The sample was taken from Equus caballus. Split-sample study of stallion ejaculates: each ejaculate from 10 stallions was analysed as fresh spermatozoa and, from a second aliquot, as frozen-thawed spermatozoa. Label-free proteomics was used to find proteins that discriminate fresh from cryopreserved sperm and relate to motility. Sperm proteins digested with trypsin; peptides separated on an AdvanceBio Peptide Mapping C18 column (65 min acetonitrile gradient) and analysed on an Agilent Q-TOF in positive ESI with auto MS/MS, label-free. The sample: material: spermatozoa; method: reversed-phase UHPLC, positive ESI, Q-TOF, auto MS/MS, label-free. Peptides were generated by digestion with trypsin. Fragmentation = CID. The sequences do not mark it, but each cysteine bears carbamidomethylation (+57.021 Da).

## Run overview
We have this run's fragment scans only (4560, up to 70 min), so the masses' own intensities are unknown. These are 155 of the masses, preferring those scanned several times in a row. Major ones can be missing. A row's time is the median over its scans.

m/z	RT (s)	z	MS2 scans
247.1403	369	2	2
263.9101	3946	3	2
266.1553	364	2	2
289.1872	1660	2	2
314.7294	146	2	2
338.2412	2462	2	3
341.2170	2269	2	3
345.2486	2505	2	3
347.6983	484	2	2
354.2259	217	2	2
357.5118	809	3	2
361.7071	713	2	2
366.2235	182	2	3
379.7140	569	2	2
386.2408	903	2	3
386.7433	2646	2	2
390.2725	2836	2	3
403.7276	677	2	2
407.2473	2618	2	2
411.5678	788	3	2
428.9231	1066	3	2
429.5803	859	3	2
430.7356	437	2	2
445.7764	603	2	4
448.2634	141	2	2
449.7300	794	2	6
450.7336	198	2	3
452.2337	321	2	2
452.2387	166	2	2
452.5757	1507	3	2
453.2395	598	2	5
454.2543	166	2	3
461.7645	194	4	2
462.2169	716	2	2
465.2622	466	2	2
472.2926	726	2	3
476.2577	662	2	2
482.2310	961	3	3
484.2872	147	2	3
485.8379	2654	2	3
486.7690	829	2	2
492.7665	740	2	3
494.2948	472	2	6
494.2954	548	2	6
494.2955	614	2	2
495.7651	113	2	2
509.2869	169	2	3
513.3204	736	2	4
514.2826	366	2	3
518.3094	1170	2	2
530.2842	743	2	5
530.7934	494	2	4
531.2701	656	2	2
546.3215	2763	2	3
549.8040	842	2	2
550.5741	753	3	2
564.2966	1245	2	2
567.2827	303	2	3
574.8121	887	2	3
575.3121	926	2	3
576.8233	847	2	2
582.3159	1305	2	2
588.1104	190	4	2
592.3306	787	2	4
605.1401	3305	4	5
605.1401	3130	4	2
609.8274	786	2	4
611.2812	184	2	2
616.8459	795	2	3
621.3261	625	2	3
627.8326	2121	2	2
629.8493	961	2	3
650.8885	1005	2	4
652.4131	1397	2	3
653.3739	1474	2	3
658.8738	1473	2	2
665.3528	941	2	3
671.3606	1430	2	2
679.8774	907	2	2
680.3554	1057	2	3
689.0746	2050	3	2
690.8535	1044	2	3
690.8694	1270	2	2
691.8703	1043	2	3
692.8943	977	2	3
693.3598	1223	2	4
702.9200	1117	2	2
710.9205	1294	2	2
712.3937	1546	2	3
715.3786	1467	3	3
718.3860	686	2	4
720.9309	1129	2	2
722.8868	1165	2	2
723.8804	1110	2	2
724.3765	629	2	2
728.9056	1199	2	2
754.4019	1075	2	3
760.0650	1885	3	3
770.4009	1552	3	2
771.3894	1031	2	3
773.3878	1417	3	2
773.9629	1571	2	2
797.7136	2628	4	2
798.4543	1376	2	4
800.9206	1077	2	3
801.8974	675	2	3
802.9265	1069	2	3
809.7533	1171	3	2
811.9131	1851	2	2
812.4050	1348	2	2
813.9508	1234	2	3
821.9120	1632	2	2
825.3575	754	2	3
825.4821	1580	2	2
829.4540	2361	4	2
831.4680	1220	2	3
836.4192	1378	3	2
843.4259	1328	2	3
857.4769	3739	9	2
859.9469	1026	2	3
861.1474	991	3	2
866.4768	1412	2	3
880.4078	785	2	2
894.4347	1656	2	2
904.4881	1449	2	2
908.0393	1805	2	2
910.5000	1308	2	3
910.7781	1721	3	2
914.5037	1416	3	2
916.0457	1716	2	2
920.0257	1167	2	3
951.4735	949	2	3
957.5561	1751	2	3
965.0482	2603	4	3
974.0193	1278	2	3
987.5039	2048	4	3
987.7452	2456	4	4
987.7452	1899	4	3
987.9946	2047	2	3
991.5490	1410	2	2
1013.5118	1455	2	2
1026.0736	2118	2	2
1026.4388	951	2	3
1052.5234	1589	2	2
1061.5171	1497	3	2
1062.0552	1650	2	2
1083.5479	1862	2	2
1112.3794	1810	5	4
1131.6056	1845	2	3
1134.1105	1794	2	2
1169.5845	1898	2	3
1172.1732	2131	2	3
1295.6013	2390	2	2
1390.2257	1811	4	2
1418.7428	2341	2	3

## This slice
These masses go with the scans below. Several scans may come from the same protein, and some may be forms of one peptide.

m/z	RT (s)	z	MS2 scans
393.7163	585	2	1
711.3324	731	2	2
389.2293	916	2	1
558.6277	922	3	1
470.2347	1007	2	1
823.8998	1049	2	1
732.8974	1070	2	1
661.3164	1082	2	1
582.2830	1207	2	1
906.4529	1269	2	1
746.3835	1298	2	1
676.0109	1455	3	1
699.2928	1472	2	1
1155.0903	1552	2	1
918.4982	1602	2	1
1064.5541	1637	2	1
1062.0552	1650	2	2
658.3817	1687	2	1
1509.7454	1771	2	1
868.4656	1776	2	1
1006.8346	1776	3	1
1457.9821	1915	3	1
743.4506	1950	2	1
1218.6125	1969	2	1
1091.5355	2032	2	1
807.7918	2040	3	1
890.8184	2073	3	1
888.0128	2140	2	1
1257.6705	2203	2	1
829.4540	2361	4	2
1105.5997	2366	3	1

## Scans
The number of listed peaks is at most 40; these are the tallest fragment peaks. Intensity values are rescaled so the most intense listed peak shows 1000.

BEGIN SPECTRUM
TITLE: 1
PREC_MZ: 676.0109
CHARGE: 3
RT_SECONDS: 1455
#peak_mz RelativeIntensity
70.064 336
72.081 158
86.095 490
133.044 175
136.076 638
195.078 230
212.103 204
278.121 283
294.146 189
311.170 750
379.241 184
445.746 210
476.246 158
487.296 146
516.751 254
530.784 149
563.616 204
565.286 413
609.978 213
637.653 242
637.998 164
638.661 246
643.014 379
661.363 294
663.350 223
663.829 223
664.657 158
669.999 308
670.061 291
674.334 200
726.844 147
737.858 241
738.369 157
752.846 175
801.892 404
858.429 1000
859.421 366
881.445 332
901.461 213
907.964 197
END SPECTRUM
Likeliest peptide: LCAGAARREGGSLGPPSGAGGK
Estimated probability: 60%
Other candidates: nothing close
Ions assigned: 70.064 = imm(P) | 86.095 = imm(L/I) | 133.044 = imm(C(cam)) | 476.246 = y6 | 663.829 = y15++ | 669.999 = parent-H2O+++

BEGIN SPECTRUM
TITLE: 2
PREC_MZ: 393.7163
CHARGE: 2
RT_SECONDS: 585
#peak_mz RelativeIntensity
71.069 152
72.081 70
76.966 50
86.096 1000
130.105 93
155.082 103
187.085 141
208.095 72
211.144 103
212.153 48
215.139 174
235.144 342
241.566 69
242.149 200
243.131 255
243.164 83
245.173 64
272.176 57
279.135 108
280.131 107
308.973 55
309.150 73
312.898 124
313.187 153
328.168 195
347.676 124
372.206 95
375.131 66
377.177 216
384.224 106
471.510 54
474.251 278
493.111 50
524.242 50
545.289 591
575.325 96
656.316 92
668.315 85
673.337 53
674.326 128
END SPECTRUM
Likeliest peptide: IQAAMPR
Estimated probability: 98%
Other candidates: nothing close
Ions assigned: 86.096 = imm(L/I) | 242.149 = b2 | 272.176 = y2 | 313.187 = b3 | 384.224 = b4 | 474.251 = y4 | 545.289 = y5 | 656.316 = y6-NH3 | 673.337 = y6

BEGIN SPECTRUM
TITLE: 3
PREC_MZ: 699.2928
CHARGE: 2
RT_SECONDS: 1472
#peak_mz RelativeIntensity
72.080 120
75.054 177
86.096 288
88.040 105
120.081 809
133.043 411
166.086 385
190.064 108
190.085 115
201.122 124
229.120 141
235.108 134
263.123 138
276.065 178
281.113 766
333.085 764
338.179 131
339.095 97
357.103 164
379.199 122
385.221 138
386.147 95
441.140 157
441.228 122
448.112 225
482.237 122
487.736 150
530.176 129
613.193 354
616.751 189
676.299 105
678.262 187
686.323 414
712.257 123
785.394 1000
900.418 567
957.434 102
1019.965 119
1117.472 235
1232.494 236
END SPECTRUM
Likeliest peptide: DLRDWVDGCDF
Estimated probability: 99%
Other candidates: nothing close
Ions assigned: 72.080 = imm(V) | 86.096 = imm(L/I) | 88.040 = a1 | 120.081 = imm(F) | 133.043 = imm(C(cam)) | 166.086 = y1 | 201.122 = a2 | 229.120 = b2 | 276.065 = internal-CD | 281.113 = y2 | 333.085 = internal-DGC | 385.221 = b3 | 441.140 = y3 | 448.112 = internal-DGCD | 482.237 = b4-H2O | 613.193 = y5 | 616.751 = b10++ | 686.323 = b5 | 712.257 = y6 | 785.394 = b6 | 900.418 = b7 | 957.434 = b8 | 1117.472 = b9 | 1232.494 = b10

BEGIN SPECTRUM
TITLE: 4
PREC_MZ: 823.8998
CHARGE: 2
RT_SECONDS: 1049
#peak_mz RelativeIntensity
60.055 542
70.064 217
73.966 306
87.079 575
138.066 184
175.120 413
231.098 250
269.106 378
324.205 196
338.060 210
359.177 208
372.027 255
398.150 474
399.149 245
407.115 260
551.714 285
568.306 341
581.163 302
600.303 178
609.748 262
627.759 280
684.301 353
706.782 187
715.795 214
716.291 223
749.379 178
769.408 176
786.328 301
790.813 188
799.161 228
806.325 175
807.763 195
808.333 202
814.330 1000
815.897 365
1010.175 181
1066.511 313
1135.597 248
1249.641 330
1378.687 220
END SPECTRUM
Likeliest peptide: MHENPEAWAHGIVR
Estimated probability: 90%
Other candidates: nothing close
Ions assigned: 70.064 = imm(P) | 175.120 = y1 | 269.106 = b2 | 398.150 = b3 | 568.306 = y10++ | 749.379 = y13-H2O++ | 1135.597 = y10 | 1249.641 = y11 | 1378.687 = y12

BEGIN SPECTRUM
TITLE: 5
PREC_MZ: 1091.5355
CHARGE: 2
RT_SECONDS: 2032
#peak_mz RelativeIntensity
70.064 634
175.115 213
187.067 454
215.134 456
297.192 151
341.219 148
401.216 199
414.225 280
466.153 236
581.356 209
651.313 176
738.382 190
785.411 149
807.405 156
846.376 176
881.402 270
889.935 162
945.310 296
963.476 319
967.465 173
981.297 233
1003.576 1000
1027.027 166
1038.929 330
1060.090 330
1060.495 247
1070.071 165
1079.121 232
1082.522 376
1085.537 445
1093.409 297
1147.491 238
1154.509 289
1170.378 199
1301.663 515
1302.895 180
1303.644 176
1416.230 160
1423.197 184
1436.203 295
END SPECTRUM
Likeliest peptide: unassigned

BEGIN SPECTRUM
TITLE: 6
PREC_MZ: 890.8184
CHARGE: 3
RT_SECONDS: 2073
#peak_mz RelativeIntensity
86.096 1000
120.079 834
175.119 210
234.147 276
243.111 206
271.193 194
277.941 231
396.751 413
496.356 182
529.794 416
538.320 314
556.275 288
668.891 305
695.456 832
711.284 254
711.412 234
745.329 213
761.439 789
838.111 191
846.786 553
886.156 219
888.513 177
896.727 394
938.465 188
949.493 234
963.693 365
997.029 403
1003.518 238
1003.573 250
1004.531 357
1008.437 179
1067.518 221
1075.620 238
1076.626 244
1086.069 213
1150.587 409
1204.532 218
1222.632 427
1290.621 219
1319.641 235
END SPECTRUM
Likeliest peptide: RLLIQAPPGEFLNAFDDLCLLVR
Estimated probability: 90%
Other candidates: nothing close
Ions assigned: 86.096 = imm(L/I) | 120.079 = imm(F) | 175.119 = y1 | 396.751 = b7++ | 496.356 = b4 | 529.794 = b10-NH3++ | 538.320 = b10++ | 695.456 = b6 | 888.513 = y7 | 949.493 = b17++ | 997.029 = b18-H2O++ | 1003.518 = y8 | 1075.620 = b10 | 1076.626 = b10 isotope | 1086.069 = b19++ | 1150.587 = y9

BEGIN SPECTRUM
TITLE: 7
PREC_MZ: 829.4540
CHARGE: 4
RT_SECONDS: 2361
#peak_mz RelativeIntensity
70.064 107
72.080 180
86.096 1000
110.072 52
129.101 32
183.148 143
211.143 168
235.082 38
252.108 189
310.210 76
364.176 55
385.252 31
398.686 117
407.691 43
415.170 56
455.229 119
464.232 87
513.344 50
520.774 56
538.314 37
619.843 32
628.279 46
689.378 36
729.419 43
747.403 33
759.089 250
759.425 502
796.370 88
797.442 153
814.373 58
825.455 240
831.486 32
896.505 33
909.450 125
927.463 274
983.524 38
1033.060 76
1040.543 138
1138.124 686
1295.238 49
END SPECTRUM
Likeliest peptide: NHYGGVVSLIPIVLDLMKEWIAHSEKLPR
Estimated probability: 90%
Other candidates: nothing close
Ions assigned: 70.064 = imm(P) | 72.080 = imm(V) | 86.096 = imm(L/I) | 110.072 = imm(H) | 183.148 = internal-IP-CO | 211.143 = internal-IP | 235.082 = b2-NH3 | 252.108 = b2 | 310.210 = internal-PIV | 364.176 = b7++ | 385.252 = y3 | 398.686 = b8-H2O++ | 407.691 = b8++ | 415.170 = b3 | 455.229 = b9-H2O++ | 464.232 = b9++ | 513.344 = y4 | 520.774 = b10++ | 628.279 = b6 | 729.419 = y6 | 747.403 = y12++ | 759.089 = y19+++ | 759.425 = y19+++ isotope | 796.370 = b8-H2O | 814.373 = b8 | 896.505 = y23+++ | 909.450 = b9-H2O | 927.463 = b9 | 983.524 = y16++ | 1033.060 = y17++ | 1040.543 = b10 | 1138.124 = y19++

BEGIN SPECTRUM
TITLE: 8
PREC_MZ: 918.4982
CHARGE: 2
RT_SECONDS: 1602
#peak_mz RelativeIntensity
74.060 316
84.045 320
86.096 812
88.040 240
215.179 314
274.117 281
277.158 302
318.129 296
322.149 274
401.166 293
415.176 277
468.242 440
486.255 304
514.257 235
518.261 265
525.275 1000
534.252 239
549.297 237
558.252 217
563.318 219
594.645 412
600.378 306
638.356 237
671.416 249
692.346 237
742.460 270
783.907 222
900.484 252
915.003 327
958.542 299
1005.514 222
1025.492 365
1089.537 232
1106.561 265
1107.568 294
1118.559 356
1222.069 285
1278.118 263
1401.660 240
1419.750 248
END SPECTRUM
Likeliest peptide: TTTLSILTGFYLPSHGK
Estimated probability: 90%
Other candidates: nothing close
Ions assigned: 74.060 = a1 | 86.096 = imm(L/I) | 322.149 = internal-PSH | 486.255 = b5-H2O | 525.275 = y5 | 638.356 = y6 | 1005.514 = y9 | 1089.537 = y10-NH3 | 1106.561 = y10 | 1107.568 = y10 isotope | 1419.750 = y13

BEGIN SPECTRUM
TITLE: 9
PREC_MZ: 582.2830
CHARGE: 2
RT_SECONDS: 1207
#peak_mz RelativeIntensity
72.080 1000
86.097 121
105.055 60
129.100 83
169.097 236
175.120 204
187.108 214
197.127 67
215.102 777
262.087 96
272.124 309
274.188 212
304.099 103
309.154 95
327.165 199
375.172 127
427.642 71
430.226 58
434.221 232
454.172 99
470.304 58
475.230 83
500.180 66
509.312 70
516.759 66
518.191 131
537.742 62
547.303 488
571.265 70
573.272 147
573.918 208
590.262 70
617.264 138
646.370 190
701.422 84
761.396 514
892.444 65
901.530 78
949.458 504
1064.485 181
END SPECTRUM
Likeliest peptide: VDGMDVLCVR
Estimated probability: 99%
Other candidates: nothing close
Ions assigned: 72.080 = imm(V) | 86.097 = imm(L/I) | 175.120 = y1 | 187.108 = a2 | 215.102 = b2 | 272.124 = b3 | 274.188 = y2 | 304.099 = internal-DGM | 434.221 = y3 | 475.230 = y8++ | 500.180 = b5-H2O | 518.191 = b5 | 547.303 = y4 | 573.272 = parent-H2O++ | 617.264 = b6 | 646.370 = y5 | 761.396 = y6 | 892.444 = y7 | 949.458 = y8 | 1064.485 = y9

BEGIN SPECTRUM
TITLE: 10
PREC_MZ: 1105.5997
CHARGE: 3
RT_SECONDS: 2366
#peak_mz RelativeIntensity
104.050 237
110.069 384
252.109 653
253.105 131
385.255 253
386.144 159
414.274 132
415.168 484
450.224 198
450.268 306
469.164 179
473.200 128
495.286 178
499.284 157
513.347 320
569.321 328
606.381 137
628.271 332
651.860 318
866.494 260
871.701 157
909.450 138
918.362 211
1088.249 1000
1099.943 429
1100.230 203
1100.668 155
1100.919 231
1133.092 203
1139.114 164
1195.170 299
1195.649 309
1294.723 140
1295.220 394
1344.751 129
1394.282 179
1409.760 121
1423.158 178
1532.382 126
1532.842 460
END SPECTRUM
Same neutral mass as scan 7, in a different charge state and at about the same time. Recurring here: scan 7's b2, b3, y3 and y4.
Likeliest peptide: NHYGGVVSLIPIVLDLMKEWIAHSEKLPR
Estimated probability: 90%
Other candidates: nothing close
Ions assigned: 104.050 = imm(M) | 110.069 = imm(H) | 252.109 = b2 | 385.255 = y3 | 415.168 = b3 | 513.347 = y4 | 866.494 = y7 | 909.450 = b9-H2O | 1099.943 = parent-NH3+++ | 1133.092 = b20++ | 1294.723 = y22++ | 1295.220 = y22++ isotope | 1532.382 = y27++

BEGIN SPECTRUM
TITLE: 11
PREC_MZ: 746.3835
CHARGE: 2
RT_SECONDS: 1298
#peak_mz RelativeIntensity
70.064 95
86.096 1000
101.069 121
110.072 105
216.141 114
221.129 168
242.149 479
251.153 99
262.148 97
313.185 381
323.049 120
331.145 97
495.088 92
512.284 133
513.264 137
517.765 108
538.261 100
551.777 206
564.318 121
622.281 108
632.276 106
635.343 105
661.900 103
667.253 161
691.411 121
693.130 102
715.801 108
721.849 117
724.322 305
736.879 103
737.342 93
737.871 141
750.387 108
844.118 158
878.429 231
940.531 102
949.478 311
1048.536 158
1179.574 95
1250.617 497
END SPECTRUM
Likeliest peptide: IQAMVAENAELFR
Estimated probability: 99%
Other candidates: nothing close
Ions assigned: 86.096 = imm(L/I) | 101.069 = imm(Q) | 242.149 = b2 | 313.185 = b3 | 564.318 = y4 | 635.343 = y5 | 737.871 = parent-NH3++ | 878.429 = y7 | 949.478 = y8 | 1048.536 = y9 | 1179.574 = y10 | 1250.617 = y11

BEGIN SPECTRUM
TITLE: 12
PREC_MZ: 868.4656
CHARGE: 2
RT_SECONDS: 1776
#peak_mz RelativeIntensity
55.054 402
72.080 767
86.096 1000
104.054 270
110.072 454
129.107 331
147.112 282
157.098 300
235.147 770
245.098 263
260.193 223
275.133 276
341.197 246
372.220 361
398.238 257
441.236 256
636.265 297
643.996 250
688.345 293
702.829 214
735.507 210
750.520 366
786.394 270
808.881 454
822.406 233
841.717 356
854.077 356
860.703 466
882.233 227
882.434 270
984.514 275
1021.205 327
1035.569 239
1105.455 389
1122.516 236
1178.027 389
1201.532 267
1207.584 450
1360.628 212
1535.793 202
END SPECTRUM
Likeliest peptide: VTLSNWAELTPELLK with a sodium ion in place of a proton (+21.982 Da); the site is not settled
Estimated probability: 30%
Other candidates: nothing close
Ions assigned: 72.080 = imm(V) | 86.096 = imm(L/I) | 147.112 = y1 | 260.193 = y2 | 1035.569 = y9 | 1535.793 = y13

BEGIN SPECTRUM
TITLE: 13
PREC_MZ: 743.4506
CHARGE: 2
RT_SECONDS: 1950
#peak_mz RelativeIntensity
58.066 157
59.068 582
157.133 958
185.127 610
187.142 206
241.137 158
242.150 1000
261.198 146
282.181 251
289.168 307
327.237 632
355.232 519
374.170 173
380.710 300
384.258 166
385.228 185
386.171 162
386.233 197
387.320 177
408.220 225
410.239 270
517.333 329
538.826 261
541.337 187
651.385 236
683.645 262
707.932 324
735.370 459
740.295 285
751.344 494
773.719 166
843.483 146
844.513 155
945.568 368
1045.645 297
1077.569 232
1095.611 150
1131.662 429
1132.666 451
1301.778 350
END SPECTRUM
Likeliest peptide: AIGLSVTDLVGSILK
Estimated probability: 99%
Other candidates: nothing close
Ions assigned: 157.133 = a2 | 185.127 = b2 | 242.150 = b3 | 327.237 = a4 | 355.232 = b4 | 517.333 = y5 | 541.337 = b6 | 651.385 = y13++ | 707.932 = y14++ | 844.513 = y8 | 945.568 = y9 | 1095.611 = b12-H2O | 1131.662 = y11 | 1132.666 = y11 isotope | 1301.778 = y13

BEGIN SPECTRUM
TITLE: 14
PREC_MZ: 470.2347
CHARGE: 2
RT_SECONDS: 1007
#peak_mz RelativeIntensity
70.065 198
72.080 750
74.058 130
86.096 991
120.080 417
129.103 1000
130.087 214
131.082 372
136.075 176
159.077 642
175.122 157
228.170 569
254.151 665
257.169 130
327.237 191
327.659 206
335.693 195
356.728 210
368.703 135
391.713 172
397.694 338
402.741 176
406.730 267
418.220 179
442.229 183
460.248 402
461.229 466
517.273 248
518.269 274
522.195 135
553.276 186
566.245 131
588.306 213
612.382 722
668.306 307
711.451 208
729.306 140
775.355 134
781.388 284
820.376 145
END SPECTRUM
Likeliest peptide: GTLDCFVK
Estimated probability: 90%
Other candidates: nothing close
Ions assigned: 72.080 = imm(V) | 86.096 = imm(L/I) | 120.080 = imm(F) | 129.103 = y1-H2O | 130.087 = y1-NH3 | 131.082 = a2 | 159.077 = b2 | 228.170 = y2-H2O | 254.151 = b3-H2O | 461.229 = parent-H2O++ | 553.276 = y4 | 668.306 = y5 | 775.355 = b7-H2O | 781.388 = y6

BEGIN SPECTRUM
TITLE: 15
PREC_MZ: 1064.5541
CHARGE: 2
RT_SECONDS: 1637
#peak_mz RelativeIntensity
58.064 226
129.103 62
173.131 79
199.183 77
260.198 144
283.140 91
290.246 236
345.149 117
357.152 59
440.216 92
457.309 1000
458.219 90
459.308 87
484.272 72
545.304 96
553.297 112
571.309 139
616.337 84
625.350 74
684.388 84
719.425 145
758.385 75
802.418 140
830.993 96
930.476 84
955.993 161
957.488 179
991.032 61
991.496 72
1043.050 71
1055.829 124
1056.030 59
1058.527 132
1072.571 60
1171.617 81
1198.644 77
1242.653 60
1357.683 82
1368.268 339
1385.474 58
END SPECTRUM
Likeliest peptide: LSQEILSDALQQWAGNNIK
Estimated probability: 99%
Other candidates: nothing close
Ions assigned: 129.103 = y1-H2O | 173.131 = a2 | 260.198 = y2 | 357.152 = internal-AGNN | 440.216 = b4-H2O | 458.219 = b4 | 484.272 = internal-QEIL | 545.304 = y5 | 553.297 = b5-H2O | 571.309 = b5 | 616.337 = y6 | 684.388 = b6 | 802.418 = y7 | 930.476 = y8 | 955.993 = y17-NH3++ | 957.488 = b9 | 1056.030 = parent-NH3++ | 1058.527 = y9 | 1171.617 = y10 | 1198.644 = b11 | 1242.653 = y11 | 1357.683 = y12

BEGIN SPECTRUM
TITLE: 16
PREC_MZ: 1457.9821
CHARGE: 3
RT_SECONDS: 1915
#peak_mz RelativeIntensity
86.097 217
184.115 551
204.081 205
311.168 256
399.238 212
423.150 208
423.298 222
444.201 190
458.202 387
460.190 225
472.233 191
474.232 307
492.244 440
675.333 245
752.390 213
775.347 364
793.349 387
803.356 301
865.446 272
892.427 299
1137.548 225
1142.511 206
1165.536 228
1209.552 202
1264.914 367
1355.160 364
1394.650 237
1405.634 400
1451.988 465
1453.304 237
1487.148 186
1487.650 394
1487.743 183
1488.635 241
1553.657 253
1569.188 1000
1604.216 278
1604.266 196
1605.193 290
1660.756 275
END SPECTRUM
Likeliest peptide: GYSLADWVCLAYYTSGFNTAAVDHEADGSTNN[Deamidated]GIFQVNSR
Estimated probability: 35%
Other candidates: GYSLADWVCLAYYTSGFNTAAVDHEADGSTN[Deamidated]NGIFQVNSR (10%)
The doubt is over which residue is modified.
Ions assigned, taking the likeliest candidate: 86.097 = imm(L/I) | 474.232 = b5-H2O | 492.244 = b5 | 775.347 = b7-H2O | 793.349 = b7 | 892.427 = b8 | 1165.536 = b10 | 1209.552 = y23++ | 1394.650 = y13 | 1405.634 = y27++ | 1451.988 = parent-H2O+++ | 1487.148 = y28++ | 1487.650 = y28++ isotope | 1604.216 = y30++ | 1660.756 = y31++

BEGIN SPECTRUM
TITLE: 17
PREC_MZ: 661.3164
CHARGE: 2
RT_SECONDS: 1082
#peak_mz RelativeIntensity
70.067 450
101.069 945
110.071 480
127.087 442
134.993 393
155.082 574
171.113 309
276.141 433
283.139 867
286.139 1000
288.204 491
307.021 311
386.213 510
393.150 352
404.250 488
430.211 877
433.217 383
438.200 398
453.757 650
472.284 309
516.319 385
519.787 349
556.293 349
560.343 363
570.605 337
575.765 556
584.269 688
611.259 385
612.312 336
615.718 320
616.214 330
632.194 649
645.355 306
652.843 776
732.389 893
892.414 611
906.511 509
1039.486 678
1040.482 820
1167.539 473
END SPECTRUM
Likeliest peptide: GPQFCSEVELR
Estimated probability: 99%
Other candidates: nothing close
Ions assigned: 70.067 = imm(P) | 101.069 = imm(Q) | 127.087 = a2 | 155.082 = b2 | 283.139 = b3 | 288.204 = y2 | 430.211 = b4 | 438.200 = y7-NH3++ | 516.319 = y4 | 575.765 = y9-NH3++ | 584.269 = y9++ | 645.355 = y5 | 732.389 = y6 | 892.414 = y7 | 1039.486 = y8 | 1040.482 = y8 isotope | 1167.539 = y9

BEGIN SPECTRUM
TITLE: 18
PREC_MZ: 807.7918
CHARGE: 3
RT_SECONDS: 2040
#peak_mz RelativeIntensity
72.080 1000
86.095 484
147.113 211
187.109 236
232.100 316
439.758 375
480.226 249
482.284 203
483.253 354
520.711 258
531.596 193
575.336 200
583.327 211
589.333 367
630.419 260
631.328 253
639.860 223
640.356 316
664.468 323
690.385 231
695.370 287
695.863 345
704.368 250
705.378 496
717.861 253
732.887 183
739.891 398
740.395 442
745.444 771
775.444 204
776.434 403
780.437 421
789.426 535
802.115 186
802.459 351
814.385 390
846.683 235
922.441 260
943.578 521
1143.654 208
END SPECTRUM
Likeliest peptide: TKVHAELADVLTEAVVDSVLAIK
Estimated probability: 90%
Other candidates: nothing close
Ions assigned: 72.080 = imm(V) | 86.095 = imm(L/I) | 147.113 = y1 | 483.253 = b9++ | 589.333 = b11++ | 630.419 = y6 | 639.860 = b12++ | 640.356 = b12++ isotope | 695.370 = b13-H2O++ | 695.863 = b13-NH3++ | 704.368 = b13++ | 739.891 = b14++ | 740.395 = b14++ isotope | 745.444 = y7 | 789.426 = b15++ | 802.115 = parent-NH3+++ | 943.578 = y9 | 1143.654 = y11

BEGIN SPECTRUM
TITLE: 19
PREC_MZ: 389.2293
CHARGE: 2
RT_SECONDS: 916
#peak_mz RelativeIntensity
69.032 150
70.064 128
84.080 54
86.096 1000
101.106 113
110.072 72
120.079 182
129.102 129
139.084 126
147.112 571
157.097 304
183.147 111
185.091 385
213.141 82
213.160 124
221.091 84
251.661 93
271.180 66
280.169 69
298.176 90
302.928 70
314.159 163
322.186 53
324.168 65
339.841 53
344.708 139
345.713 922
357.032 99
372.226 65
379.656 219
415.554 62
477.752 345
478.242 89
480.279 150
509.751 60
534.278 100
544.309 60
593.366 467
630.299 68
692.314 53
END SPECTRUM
Likeliest peptide: SPIGYLK
Estimated probability: 95%
Other candidates: nothing close
Ions assigned: 70.064 = imm(P) | 84.080 = imm(K-NH3) | 86.096 = imm(L/I) | 101.106 = imm(K) | 129.102 = y1-H2O | 147.112 = y1 | 157.097 = a2 | 185.091 = b2 | 221.091 = internal-GY | 280.169 = b3-H2O | 298.176 = b3 | 345.713 = y6++ | 480.279 = y4 | 544.309 = internal-PIGYL | 593.366 = y5

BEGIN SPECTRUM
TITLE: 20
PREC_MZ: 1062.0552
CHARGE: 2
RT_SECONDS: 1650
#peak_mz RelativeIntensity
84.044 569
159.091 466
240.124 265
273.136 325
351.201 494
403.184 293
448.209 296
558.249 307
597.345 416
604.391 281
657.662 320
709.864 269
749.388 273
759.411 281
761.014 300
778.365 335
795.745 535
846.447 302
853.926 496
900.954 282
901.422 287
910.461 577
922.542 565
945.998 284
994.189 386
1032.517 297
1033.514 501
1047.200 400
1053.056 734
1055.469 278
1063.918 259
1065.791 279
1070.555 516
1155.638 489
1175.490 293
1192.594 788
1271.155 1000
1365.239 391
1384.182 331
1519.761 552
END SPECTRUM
Likeliest peptide: RPGVYTATWPYLNWIASK
Estimated probability: 60%
Other candidates: nothing close
Ions assigned: 159.091 = imm(W) | 846.447 = b8 | 900.954 = b15-H2O++ | 1032.517 = b9 | 1053.056 = parent-H2O++ | 1519.761 = b13

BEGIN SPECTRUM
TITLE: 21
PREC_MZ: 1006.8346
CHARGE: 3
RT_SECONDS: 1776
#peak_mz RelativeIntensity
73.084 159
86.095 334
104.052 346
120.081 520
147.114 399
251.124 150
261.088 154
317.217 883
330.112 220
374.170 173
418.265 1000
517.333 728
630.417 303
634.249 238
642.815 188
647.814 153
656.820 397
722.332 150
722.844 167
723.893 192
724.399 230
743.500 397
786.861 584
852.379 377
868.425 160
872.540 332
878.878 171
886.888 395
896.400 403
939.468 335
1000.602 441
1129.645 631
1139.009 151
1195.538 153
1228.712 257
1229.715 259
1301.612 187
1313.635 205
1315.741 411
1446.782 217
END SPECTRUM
Likeliest peptide: QFAAIHAEAPEFMEMSVEQEILVTGIK
Estimated probability: 99%
Other candidates: nothing close
Ions assigned: 86.095 = imm(L/I) | 104.052 = imm(M) | 120.081 = imm(F) | 147.114 = y1 | 261.088 = internal-ME | 317.217 = y3 | 374.170 = internal-PEF | 418.265 = y4 | 517.333 = y5 | 630.417 = y6 | 634.249 = internal-PEFME | 647.814 = b12-H2O++ | 656.820 = b12++ | 722.332 = b13++ | 723.893 = y13++ | 724.399 = y13++ isotope | 743.500 = y7 | 786.861 = b14++ | 852.379 = b15++ | 868.425 = b8 | 872.540 = y8 | 886.888 = b16-H2O++ | 939.468 = b9 | 1000.602 = y9 | 1129.645 = y10 | 1228.712 = y11 | 1229.715 = y11 isotope | 1315.741 = y12 | 1446.782 = y13

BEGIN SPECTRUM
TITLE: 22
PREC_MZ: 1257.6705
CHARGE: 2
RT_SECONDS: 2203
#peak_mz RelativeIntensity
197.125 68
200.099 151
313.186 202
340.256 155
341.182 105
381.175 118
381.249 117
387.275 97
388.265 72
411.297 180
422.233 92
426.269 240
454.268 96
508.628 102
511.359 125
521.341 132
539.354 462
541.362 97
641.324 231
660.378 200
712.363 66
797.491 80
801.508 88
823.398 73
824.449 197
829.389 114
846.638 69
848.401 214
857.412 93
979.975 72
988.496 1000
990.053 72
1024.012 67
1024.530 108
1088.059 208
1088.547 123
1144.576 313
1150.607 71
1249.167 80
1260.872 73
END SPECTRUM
Against scan 6, the neutral mass is about 156.11 Da lighter. The peaks in common include scan 6's y9. Moved by the same mass: scan 6's b4 to 340.256 (b3 here), b6 to 539.354 (b5 here).
Likeliest peptide: LLIQAPPGEFLNAFDDLCLLVR
Estimated probability: 90%
Other candidates: nothing close
Ions assigned: 313.186 = internal-IQA | 340.256 = b3 | 381.175 = internal-PPGE | 387.275 = y3 | 426.269 = internal-LIQA | 511.359 = a5 | 521.341 = b5-H2O | 539.354 = b5 | 641.324 = internal-PPGEFL | 660.378 = y5 | 979.975 = y17-NH3++ | 988.496 = y17++ | 1024.012 = y18++ | 1088.059 = y19++ | 1144.576 = y20++ | 1150.607 = y9 | 1249.167 = parent-NH3++

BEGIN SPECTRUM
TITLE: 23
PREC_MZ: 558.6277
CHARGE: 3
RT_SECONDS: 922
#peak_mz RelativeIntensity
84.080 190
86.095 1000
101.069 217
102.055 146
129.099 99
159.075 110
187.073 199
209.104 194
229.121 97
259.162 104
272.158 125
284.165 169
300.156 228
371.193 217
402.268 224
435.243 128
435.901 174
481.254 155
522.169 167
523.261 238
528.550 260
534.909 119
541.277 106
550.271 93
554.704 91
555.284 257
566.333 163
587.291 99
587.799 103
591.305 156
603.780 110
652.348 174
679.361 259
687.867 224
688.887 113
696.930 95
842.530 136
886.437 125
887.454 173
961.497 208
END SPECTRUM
Likeliest peptide: DALALQTAEVAHAHAR
Estimated probability: 90%
Other candidates: nothing close
Ions assigned: 86.095 = imm(L/I) | 102.055 = imm(E) | 159.075 = a2 | 187.073 = b2 | 209.104 = internal-AH | 272.158 = a3 | 300.156 = b3 | 371.193 = b4 | 481.254 = y9++ | 523.261 = y10-NH3++ | 587.291 = y11-NH3++ | 652.348 = y12++ | 687.867 = y13++ | 961.497 = y9

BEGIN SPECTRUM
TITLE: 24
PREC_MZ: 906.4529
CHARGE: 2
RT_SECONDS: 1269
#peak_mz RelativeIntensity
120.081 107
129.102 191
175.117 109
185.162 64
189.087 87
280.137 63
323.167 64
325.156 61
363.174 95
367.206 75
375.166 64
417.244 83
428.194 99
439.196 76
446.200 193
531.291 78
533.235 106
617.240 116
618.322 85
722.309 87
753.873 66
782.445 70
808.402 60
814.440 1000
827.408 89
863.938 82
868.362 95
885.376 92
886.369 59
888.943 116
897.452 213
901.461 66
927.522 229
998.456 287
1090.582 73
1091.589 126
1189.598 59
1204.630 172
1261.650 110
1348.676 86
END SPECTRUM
Likeliest peptide: ASFGTSGNYIPVSELNR
Estimated probability: 99%
Other candidates: nothing close
Ions assigned: 120.081 = imm(F) | 175.117 = y1 | 189.087 = internal-TS | 446.200 = b5-H2O | 531.291 = y4 | 533.235 = b6-H2O | 618.322 = y5 | 722.309 = b8 | 753.873 = y14++ | 814.440 = y7 | 827.408 = y15++ | 868.362 = b9-NH3 | 885.376 = b9 | 897.452 = parent-H2O++ | 927.522 = y8 | 998.456 = b10 | 1090.582 = y9 | 1204.630 = y10 | 1261.650 = y11 | 1348.676 = y12

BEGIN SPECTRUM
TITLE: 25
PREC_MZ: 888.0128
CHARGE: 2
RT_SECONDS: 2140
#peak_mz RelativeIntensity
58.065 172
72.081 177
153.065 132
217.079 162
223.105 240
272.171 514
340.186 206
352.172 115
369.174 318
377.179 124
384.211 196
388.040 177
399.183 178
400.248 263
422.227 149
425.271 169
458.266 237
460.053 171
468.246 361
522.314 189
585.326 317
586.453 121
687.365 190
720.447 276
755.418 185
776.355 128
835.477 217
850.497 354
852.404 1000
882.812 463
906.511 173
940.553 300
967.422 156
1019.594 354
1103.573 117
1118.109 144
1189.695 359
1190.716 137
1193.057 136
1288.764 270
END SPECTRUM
Likeliest peptide: GLDTVVGLLADVVLHPR via the M+1 peak
Estimated probability: 90%
Other candidates: nothing close
Ions assigned: 72.081 = imm(V) | 217.079 = internal-DT | 272.171 = y2 | 369.174 = b4-H2O | 468.246 = b5-H2O | 522.314 = y4 | 585.326 = b6 | 720.447 = y6 | 755.418 = b8 | 835.477 = y7 | 850.497 = b9-H2O | 906.511 = y8 | 1019.594 = y9 | 1189.695 = y11 | 1288.764 = y12

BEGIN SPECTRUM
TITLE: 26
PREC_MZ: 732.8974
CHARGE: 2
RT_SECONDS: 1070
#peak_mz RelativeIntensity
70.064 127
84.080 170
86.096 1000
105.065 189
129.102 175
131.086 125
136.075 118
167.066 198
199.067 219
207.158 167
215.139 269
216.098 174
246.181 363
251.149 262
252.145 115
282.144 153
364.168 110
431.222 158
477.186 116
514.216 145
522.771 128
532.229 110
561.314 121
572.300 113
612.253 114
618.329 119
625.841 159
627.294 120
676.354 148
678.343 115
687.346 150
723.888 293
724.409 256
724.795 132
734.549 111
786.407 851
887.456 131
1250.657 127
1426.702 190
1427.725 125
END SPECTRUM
Likeliest peptide: ITESDVKGELFVK
Estimated probability: 90%
Other candidates: nothing close
Ions assigned: 84.080 = imm(K-NH3) | 86.096 = imm(L/I) | 129.102 = y1-H2O | 215.139 = b2 | 246.181 = y2 | 431.222 = b4 | 561.314 = y10++ | 625.841 = y11++ | 627.294 = b6-H2O | 676.354 = y12++ | 723.888 = parent-H2O++ | 1250.657 = y11

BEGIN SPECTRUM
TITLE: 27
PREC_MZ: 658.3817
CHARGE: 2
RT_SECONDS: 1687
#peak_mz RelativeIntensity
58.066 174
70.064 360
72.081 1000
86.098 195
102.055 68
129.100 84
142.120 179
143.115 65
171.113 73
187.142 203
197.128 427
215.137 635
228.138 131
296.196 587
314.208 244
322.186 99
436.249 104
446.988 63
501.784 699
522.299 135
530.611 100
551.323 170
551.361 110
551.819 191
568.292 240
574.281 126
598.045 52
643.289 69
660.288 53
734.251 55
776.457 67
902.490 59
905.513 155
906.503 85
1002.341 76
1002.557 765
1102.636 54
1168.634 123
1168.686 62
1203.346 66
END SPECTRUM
Likeliest peptide: LTVPEDLLIFR
Estimated probability: 99%
Other candidates: nothing close
Ions assigned: 70.064 = imm(P) | 72.081 = imm(V) | 86.098 = imm(L/I) | 102.055 = imm(E) | 187.142 = a2 | 197.128 = b2-H2O | 215.137 = b2 | 296.196 = b3-H2O | 314.208 = b3 | 322.186 = y2 | 501.784 = y8++ | 522.299 = b5-H2O | 551.323 = y9++ | 551.819 = y9++ isotope | 776.457 = y6 | 905.513 = y7 | 1002.557 = y8

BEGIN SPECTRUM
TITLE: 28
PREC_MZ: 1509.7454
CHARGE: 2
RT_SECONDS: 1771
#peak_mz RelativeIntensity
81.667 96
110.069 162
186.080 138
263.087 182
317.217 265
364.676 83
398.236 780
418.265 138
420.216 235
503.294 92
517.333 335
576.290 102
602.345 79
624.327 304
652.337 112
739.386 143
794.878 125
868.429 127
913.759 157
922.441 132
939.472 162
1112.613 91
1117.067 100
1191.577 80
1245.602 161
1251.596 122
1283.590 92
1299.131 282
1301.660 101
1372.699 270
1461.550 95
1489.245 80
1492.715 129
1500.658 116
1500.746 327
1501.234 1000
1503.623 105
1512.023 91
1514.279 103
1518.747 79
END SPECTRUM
Same neutral mass as scan 21, in a different charge state and at about the same time. Shared peaks include that scan's b8, b9, y3, y4 and y5.
Likeliest peptide: QFAAIHAEAPEFMEMSVEQEILVTGIK
Estimated probability: 60%
Other candidates: nothing close
Ions assigned: 110.069 = imm(H) | 317.217 = y3 | 418.265 = y4 | 517.333 = y5 | 739.386 = b7 | 868.429 = b8 | 922.441 = b9-NH3 | 939.472 = b9 | 1112.613 = y10-NH3 | 1500.746 = parent-H2O++ | 1501.234 = parent-NH3++

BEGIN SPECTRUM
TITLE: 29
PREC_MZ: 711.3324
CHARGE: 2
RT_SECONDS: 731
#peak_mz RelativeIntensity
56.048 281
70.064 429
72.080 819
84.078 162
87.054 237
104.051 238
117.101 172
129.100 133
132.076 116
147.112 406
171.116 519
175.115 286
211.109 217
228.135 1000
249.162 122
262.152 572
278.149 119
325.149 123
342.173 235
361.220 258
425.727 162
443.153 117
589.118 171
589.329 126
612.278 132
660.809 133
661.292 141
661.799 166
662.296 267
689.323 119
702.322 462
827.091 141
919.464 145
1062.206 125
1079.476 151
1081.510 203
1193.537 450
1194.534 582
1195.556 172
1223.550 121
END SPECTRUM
Likeliest peptide: VQNCAQMEVVSR via the M+1 peak
Estimated probability: 70%
Other candidates: VQN[Deamidated]CAQMEVVSR (15%)
Deamidation and a 13C precursor both add about 1 Da.
Ions assigned, taking the likeliest candidate: 72.080 = imm(V) | 87.054 = imm(N) | 104.051 = imm(M) | 211.109 = b2-NH3 | 228.135 = b2 | 262.152 = y2 | 325.149 = b3-NH3 | 342.173 = b3 | 361.220 = y3 | 589.329 = y5 | 661.292 = y11++ | 661.799 = y11++ isotope | 662.296 = y11++ 2nd isotope | 702.322 = parent-NH3++ | 919.464 = y8 | 1079.476 = y9 | 1193.537 = y10 | 1194.534 = y10 isotope

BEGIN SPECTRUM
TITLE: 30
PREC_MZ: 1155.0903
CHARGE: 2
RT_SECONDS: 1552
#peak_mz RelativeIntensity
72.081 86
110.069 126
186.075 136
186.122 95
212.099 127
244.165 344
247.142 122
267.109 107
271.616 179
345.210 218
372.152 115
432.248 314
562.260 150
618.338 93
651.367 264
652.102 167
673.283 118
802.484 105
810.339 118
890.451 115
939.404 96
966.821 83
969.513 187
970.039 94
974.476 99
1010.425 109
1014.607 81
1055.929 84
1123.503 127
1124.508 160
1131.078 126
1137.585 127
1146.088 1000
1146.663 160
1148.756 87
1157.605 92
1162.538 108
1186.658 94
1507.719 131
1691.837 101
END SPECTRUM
Likeliest peptide: EGANPGFHEAIGDVLALSVSTPK
Estimated probability: 99%
Other candidates: nothing close
Ions assigned: 72.081 = imm(V) | 110.069 = imm(H) | 212.099 = internal-NP | 244.165 = y2 | 267.109 = internal-HE | 345.210 = y3 | 372.152 = b4 | 432.248 = y4 | 562.260 = b11++ | 618.338 = y6 | 673.283 = b7 | 810.339 = b8 | 939.404 = b9 | 969.513 = y19++ | 974.476 = b20-NH3++ | 1010.425 = b10 | 1014.607 = y10 | 1123.503 = b11 | 1124.508 = b11 isotope | 1146.088 = parent-H2O++ | 1162.538 = b12-H2O | 1186.658 = y12 | 1507.719 = b15 | 1691.837 = b17

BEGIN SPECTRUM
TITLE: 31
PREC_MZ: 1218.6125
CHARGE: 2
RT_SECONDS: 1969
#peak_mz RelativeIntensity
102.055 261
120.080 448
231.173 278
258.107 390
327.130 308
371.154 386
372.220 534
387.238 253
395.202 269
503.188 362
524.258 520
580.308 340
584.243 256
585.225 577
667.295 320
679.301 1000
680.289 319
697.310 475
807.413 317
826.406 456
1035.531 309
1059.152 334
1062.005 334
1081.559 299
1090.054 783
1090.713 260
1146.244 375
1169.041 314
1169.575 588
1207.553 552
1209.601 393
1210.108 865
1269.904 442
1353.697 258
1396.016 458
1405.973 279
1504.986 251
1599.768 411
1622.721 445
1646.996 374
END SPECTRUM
Likeliest peptide: EQPDNIPAFAAAYFENLLEKR
Estimated probability: 60%
Other candidates: nothing close
Ions assigned: 102.055 = a1 | 120.080 = imm(F) | 258.107 = b2 | 679.301 = b6-H2O | 680.289 = b6-NH3 | 697.310 = b6 | 1081.559 = y19-NH3++ | 1090.054 = y19++ | 1207.553 = b12-H2O | 1209.601 = parent-H2O++ | 1210.108 = parent-NH3++ | 1353.697 = y11

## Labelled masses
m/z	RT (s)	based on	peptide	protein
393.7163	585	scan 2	IQAAMPR	Fumarate hydratase, mitochondrial (A0A9L0TAV2)
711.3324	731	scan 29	VQNCAQMEVVSR via the M+1 peak (uncertain)	DPY19L2
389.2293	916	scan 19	SPIGYLK	NT5C1B
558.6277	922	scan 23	DALALQTAEVAHAHAR	CCDC105
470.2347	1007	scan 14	GTLDCFVK	SLC25A31
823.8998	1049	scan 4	MHENPEAWAHGIVR	NT5C1B
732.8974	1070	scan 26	ITESDVKGELFVK	IZUMO1
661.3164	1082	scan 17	GPQFCSEVELR	ACE
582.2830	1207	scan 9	VDGMDVLCVR	PDHA2
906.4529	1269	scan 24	ASFGTSGNYIPVSELNR	Cylicin N-terminal domain-containing protein (A0A3Q2IFN4)
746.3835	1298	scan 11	IQAMVAENAELFR	DNAH17
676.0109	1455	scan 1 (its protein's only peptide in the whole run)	LCAGAARREGGSLGPPSGAGGK (uncertain)	SDC1, if the peptide is right (rests on one peptide)
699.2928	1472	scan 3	DLRDWVDGCDF	SPACA3
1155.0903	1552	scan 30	EGANPGFHEAIGDVLALSVSTPK	ACE
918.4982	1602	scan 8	TTTLSILTGFYLPSHGK	ABCA14
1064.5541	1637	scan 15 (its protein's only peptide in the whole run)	LSQEILSDALQQWAGNNIK	C2orf88 (rests on one peptide)
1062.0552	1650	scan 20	RPGVYTATWPYLNWIASK (uncertain)	ACR, if the peptide is right
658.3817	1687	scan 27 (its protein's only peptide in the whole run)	LTVPEDLLIFR	MPI (rests on one peptide)
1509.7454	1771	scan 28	QFAAIHAEAPEFMEMSVEQEILVTGIK (uncertain)	ATP5F1B, if the peptide is right
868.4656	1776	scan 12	VTLSNWAELTPELLK with a sodium ion in place of a proton (+21.982 Da) (unlocalised) (only a guess)	ROPN1, if the peptide is right
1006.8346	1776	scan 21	QFAAIHAEAPEFMEMSVEQEILVTGIK	ATP5F1B
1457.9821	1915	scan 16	GYSLADWVCLAYYTSGFNTAAVDHEADGSTNN[Deamidated]GIFQVNSR (only a guess)	SPACA3, if the peptide is right
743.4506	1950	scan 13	AIGLSVTDLVGSILK	LDHC
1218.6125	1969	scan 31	EQPDNIPAFAAAYFENLLEKR (uncertain)	SPA17, if the peptide is right
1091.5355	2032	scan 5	unknown	-
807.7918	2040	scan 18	TKVHAELADVLTEAVVDSVLAIK	a variant or close relative of CCT6A
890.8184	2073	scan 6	RLLIQAPPGEFLNAFDDLCLLVR	F-actin-capping protein subunit alpha (A0A3Q2HB92)
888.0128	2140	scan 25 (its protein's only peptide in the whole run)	GLDTVVGLLADVVLHPR via the M+1 peak	PMPCA (rests on one peptide)
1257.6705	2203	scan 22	LLIQAPPGEFLNAFDDLCLLVR	F-actin-capping protein subunit alpha (A0A3Q2HB92)
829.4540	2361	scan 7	NHYGGVVSLIPIVLDLMKEWIAHSEKLPR	SPACA9
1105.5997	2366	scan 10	NHYGGVVSLIPIVLDLMKEWIAHSEKLPR	SPACA9

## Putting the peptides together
- Scans 4 and 19: 2 peptides of 5'-nucleotidase, cytosolic IB (NT5C1B, F7AJ59). These scans cover residues 207-220 and 409-415 of its 608 residues.
- Scans 6 and 22: 2 peptides of F-actin-capping protein subunit alpha (LOC111773936, A0A3Q2HB92). These scans cover residues 17-39 of its 298 residues.
- Scans 17 and 30: 2 peptides of Angiotensin-converting enzyme (ACE, F6ZSR4). These scans cover residues 1028-1050 and 1314-1324 of its 1326 residues.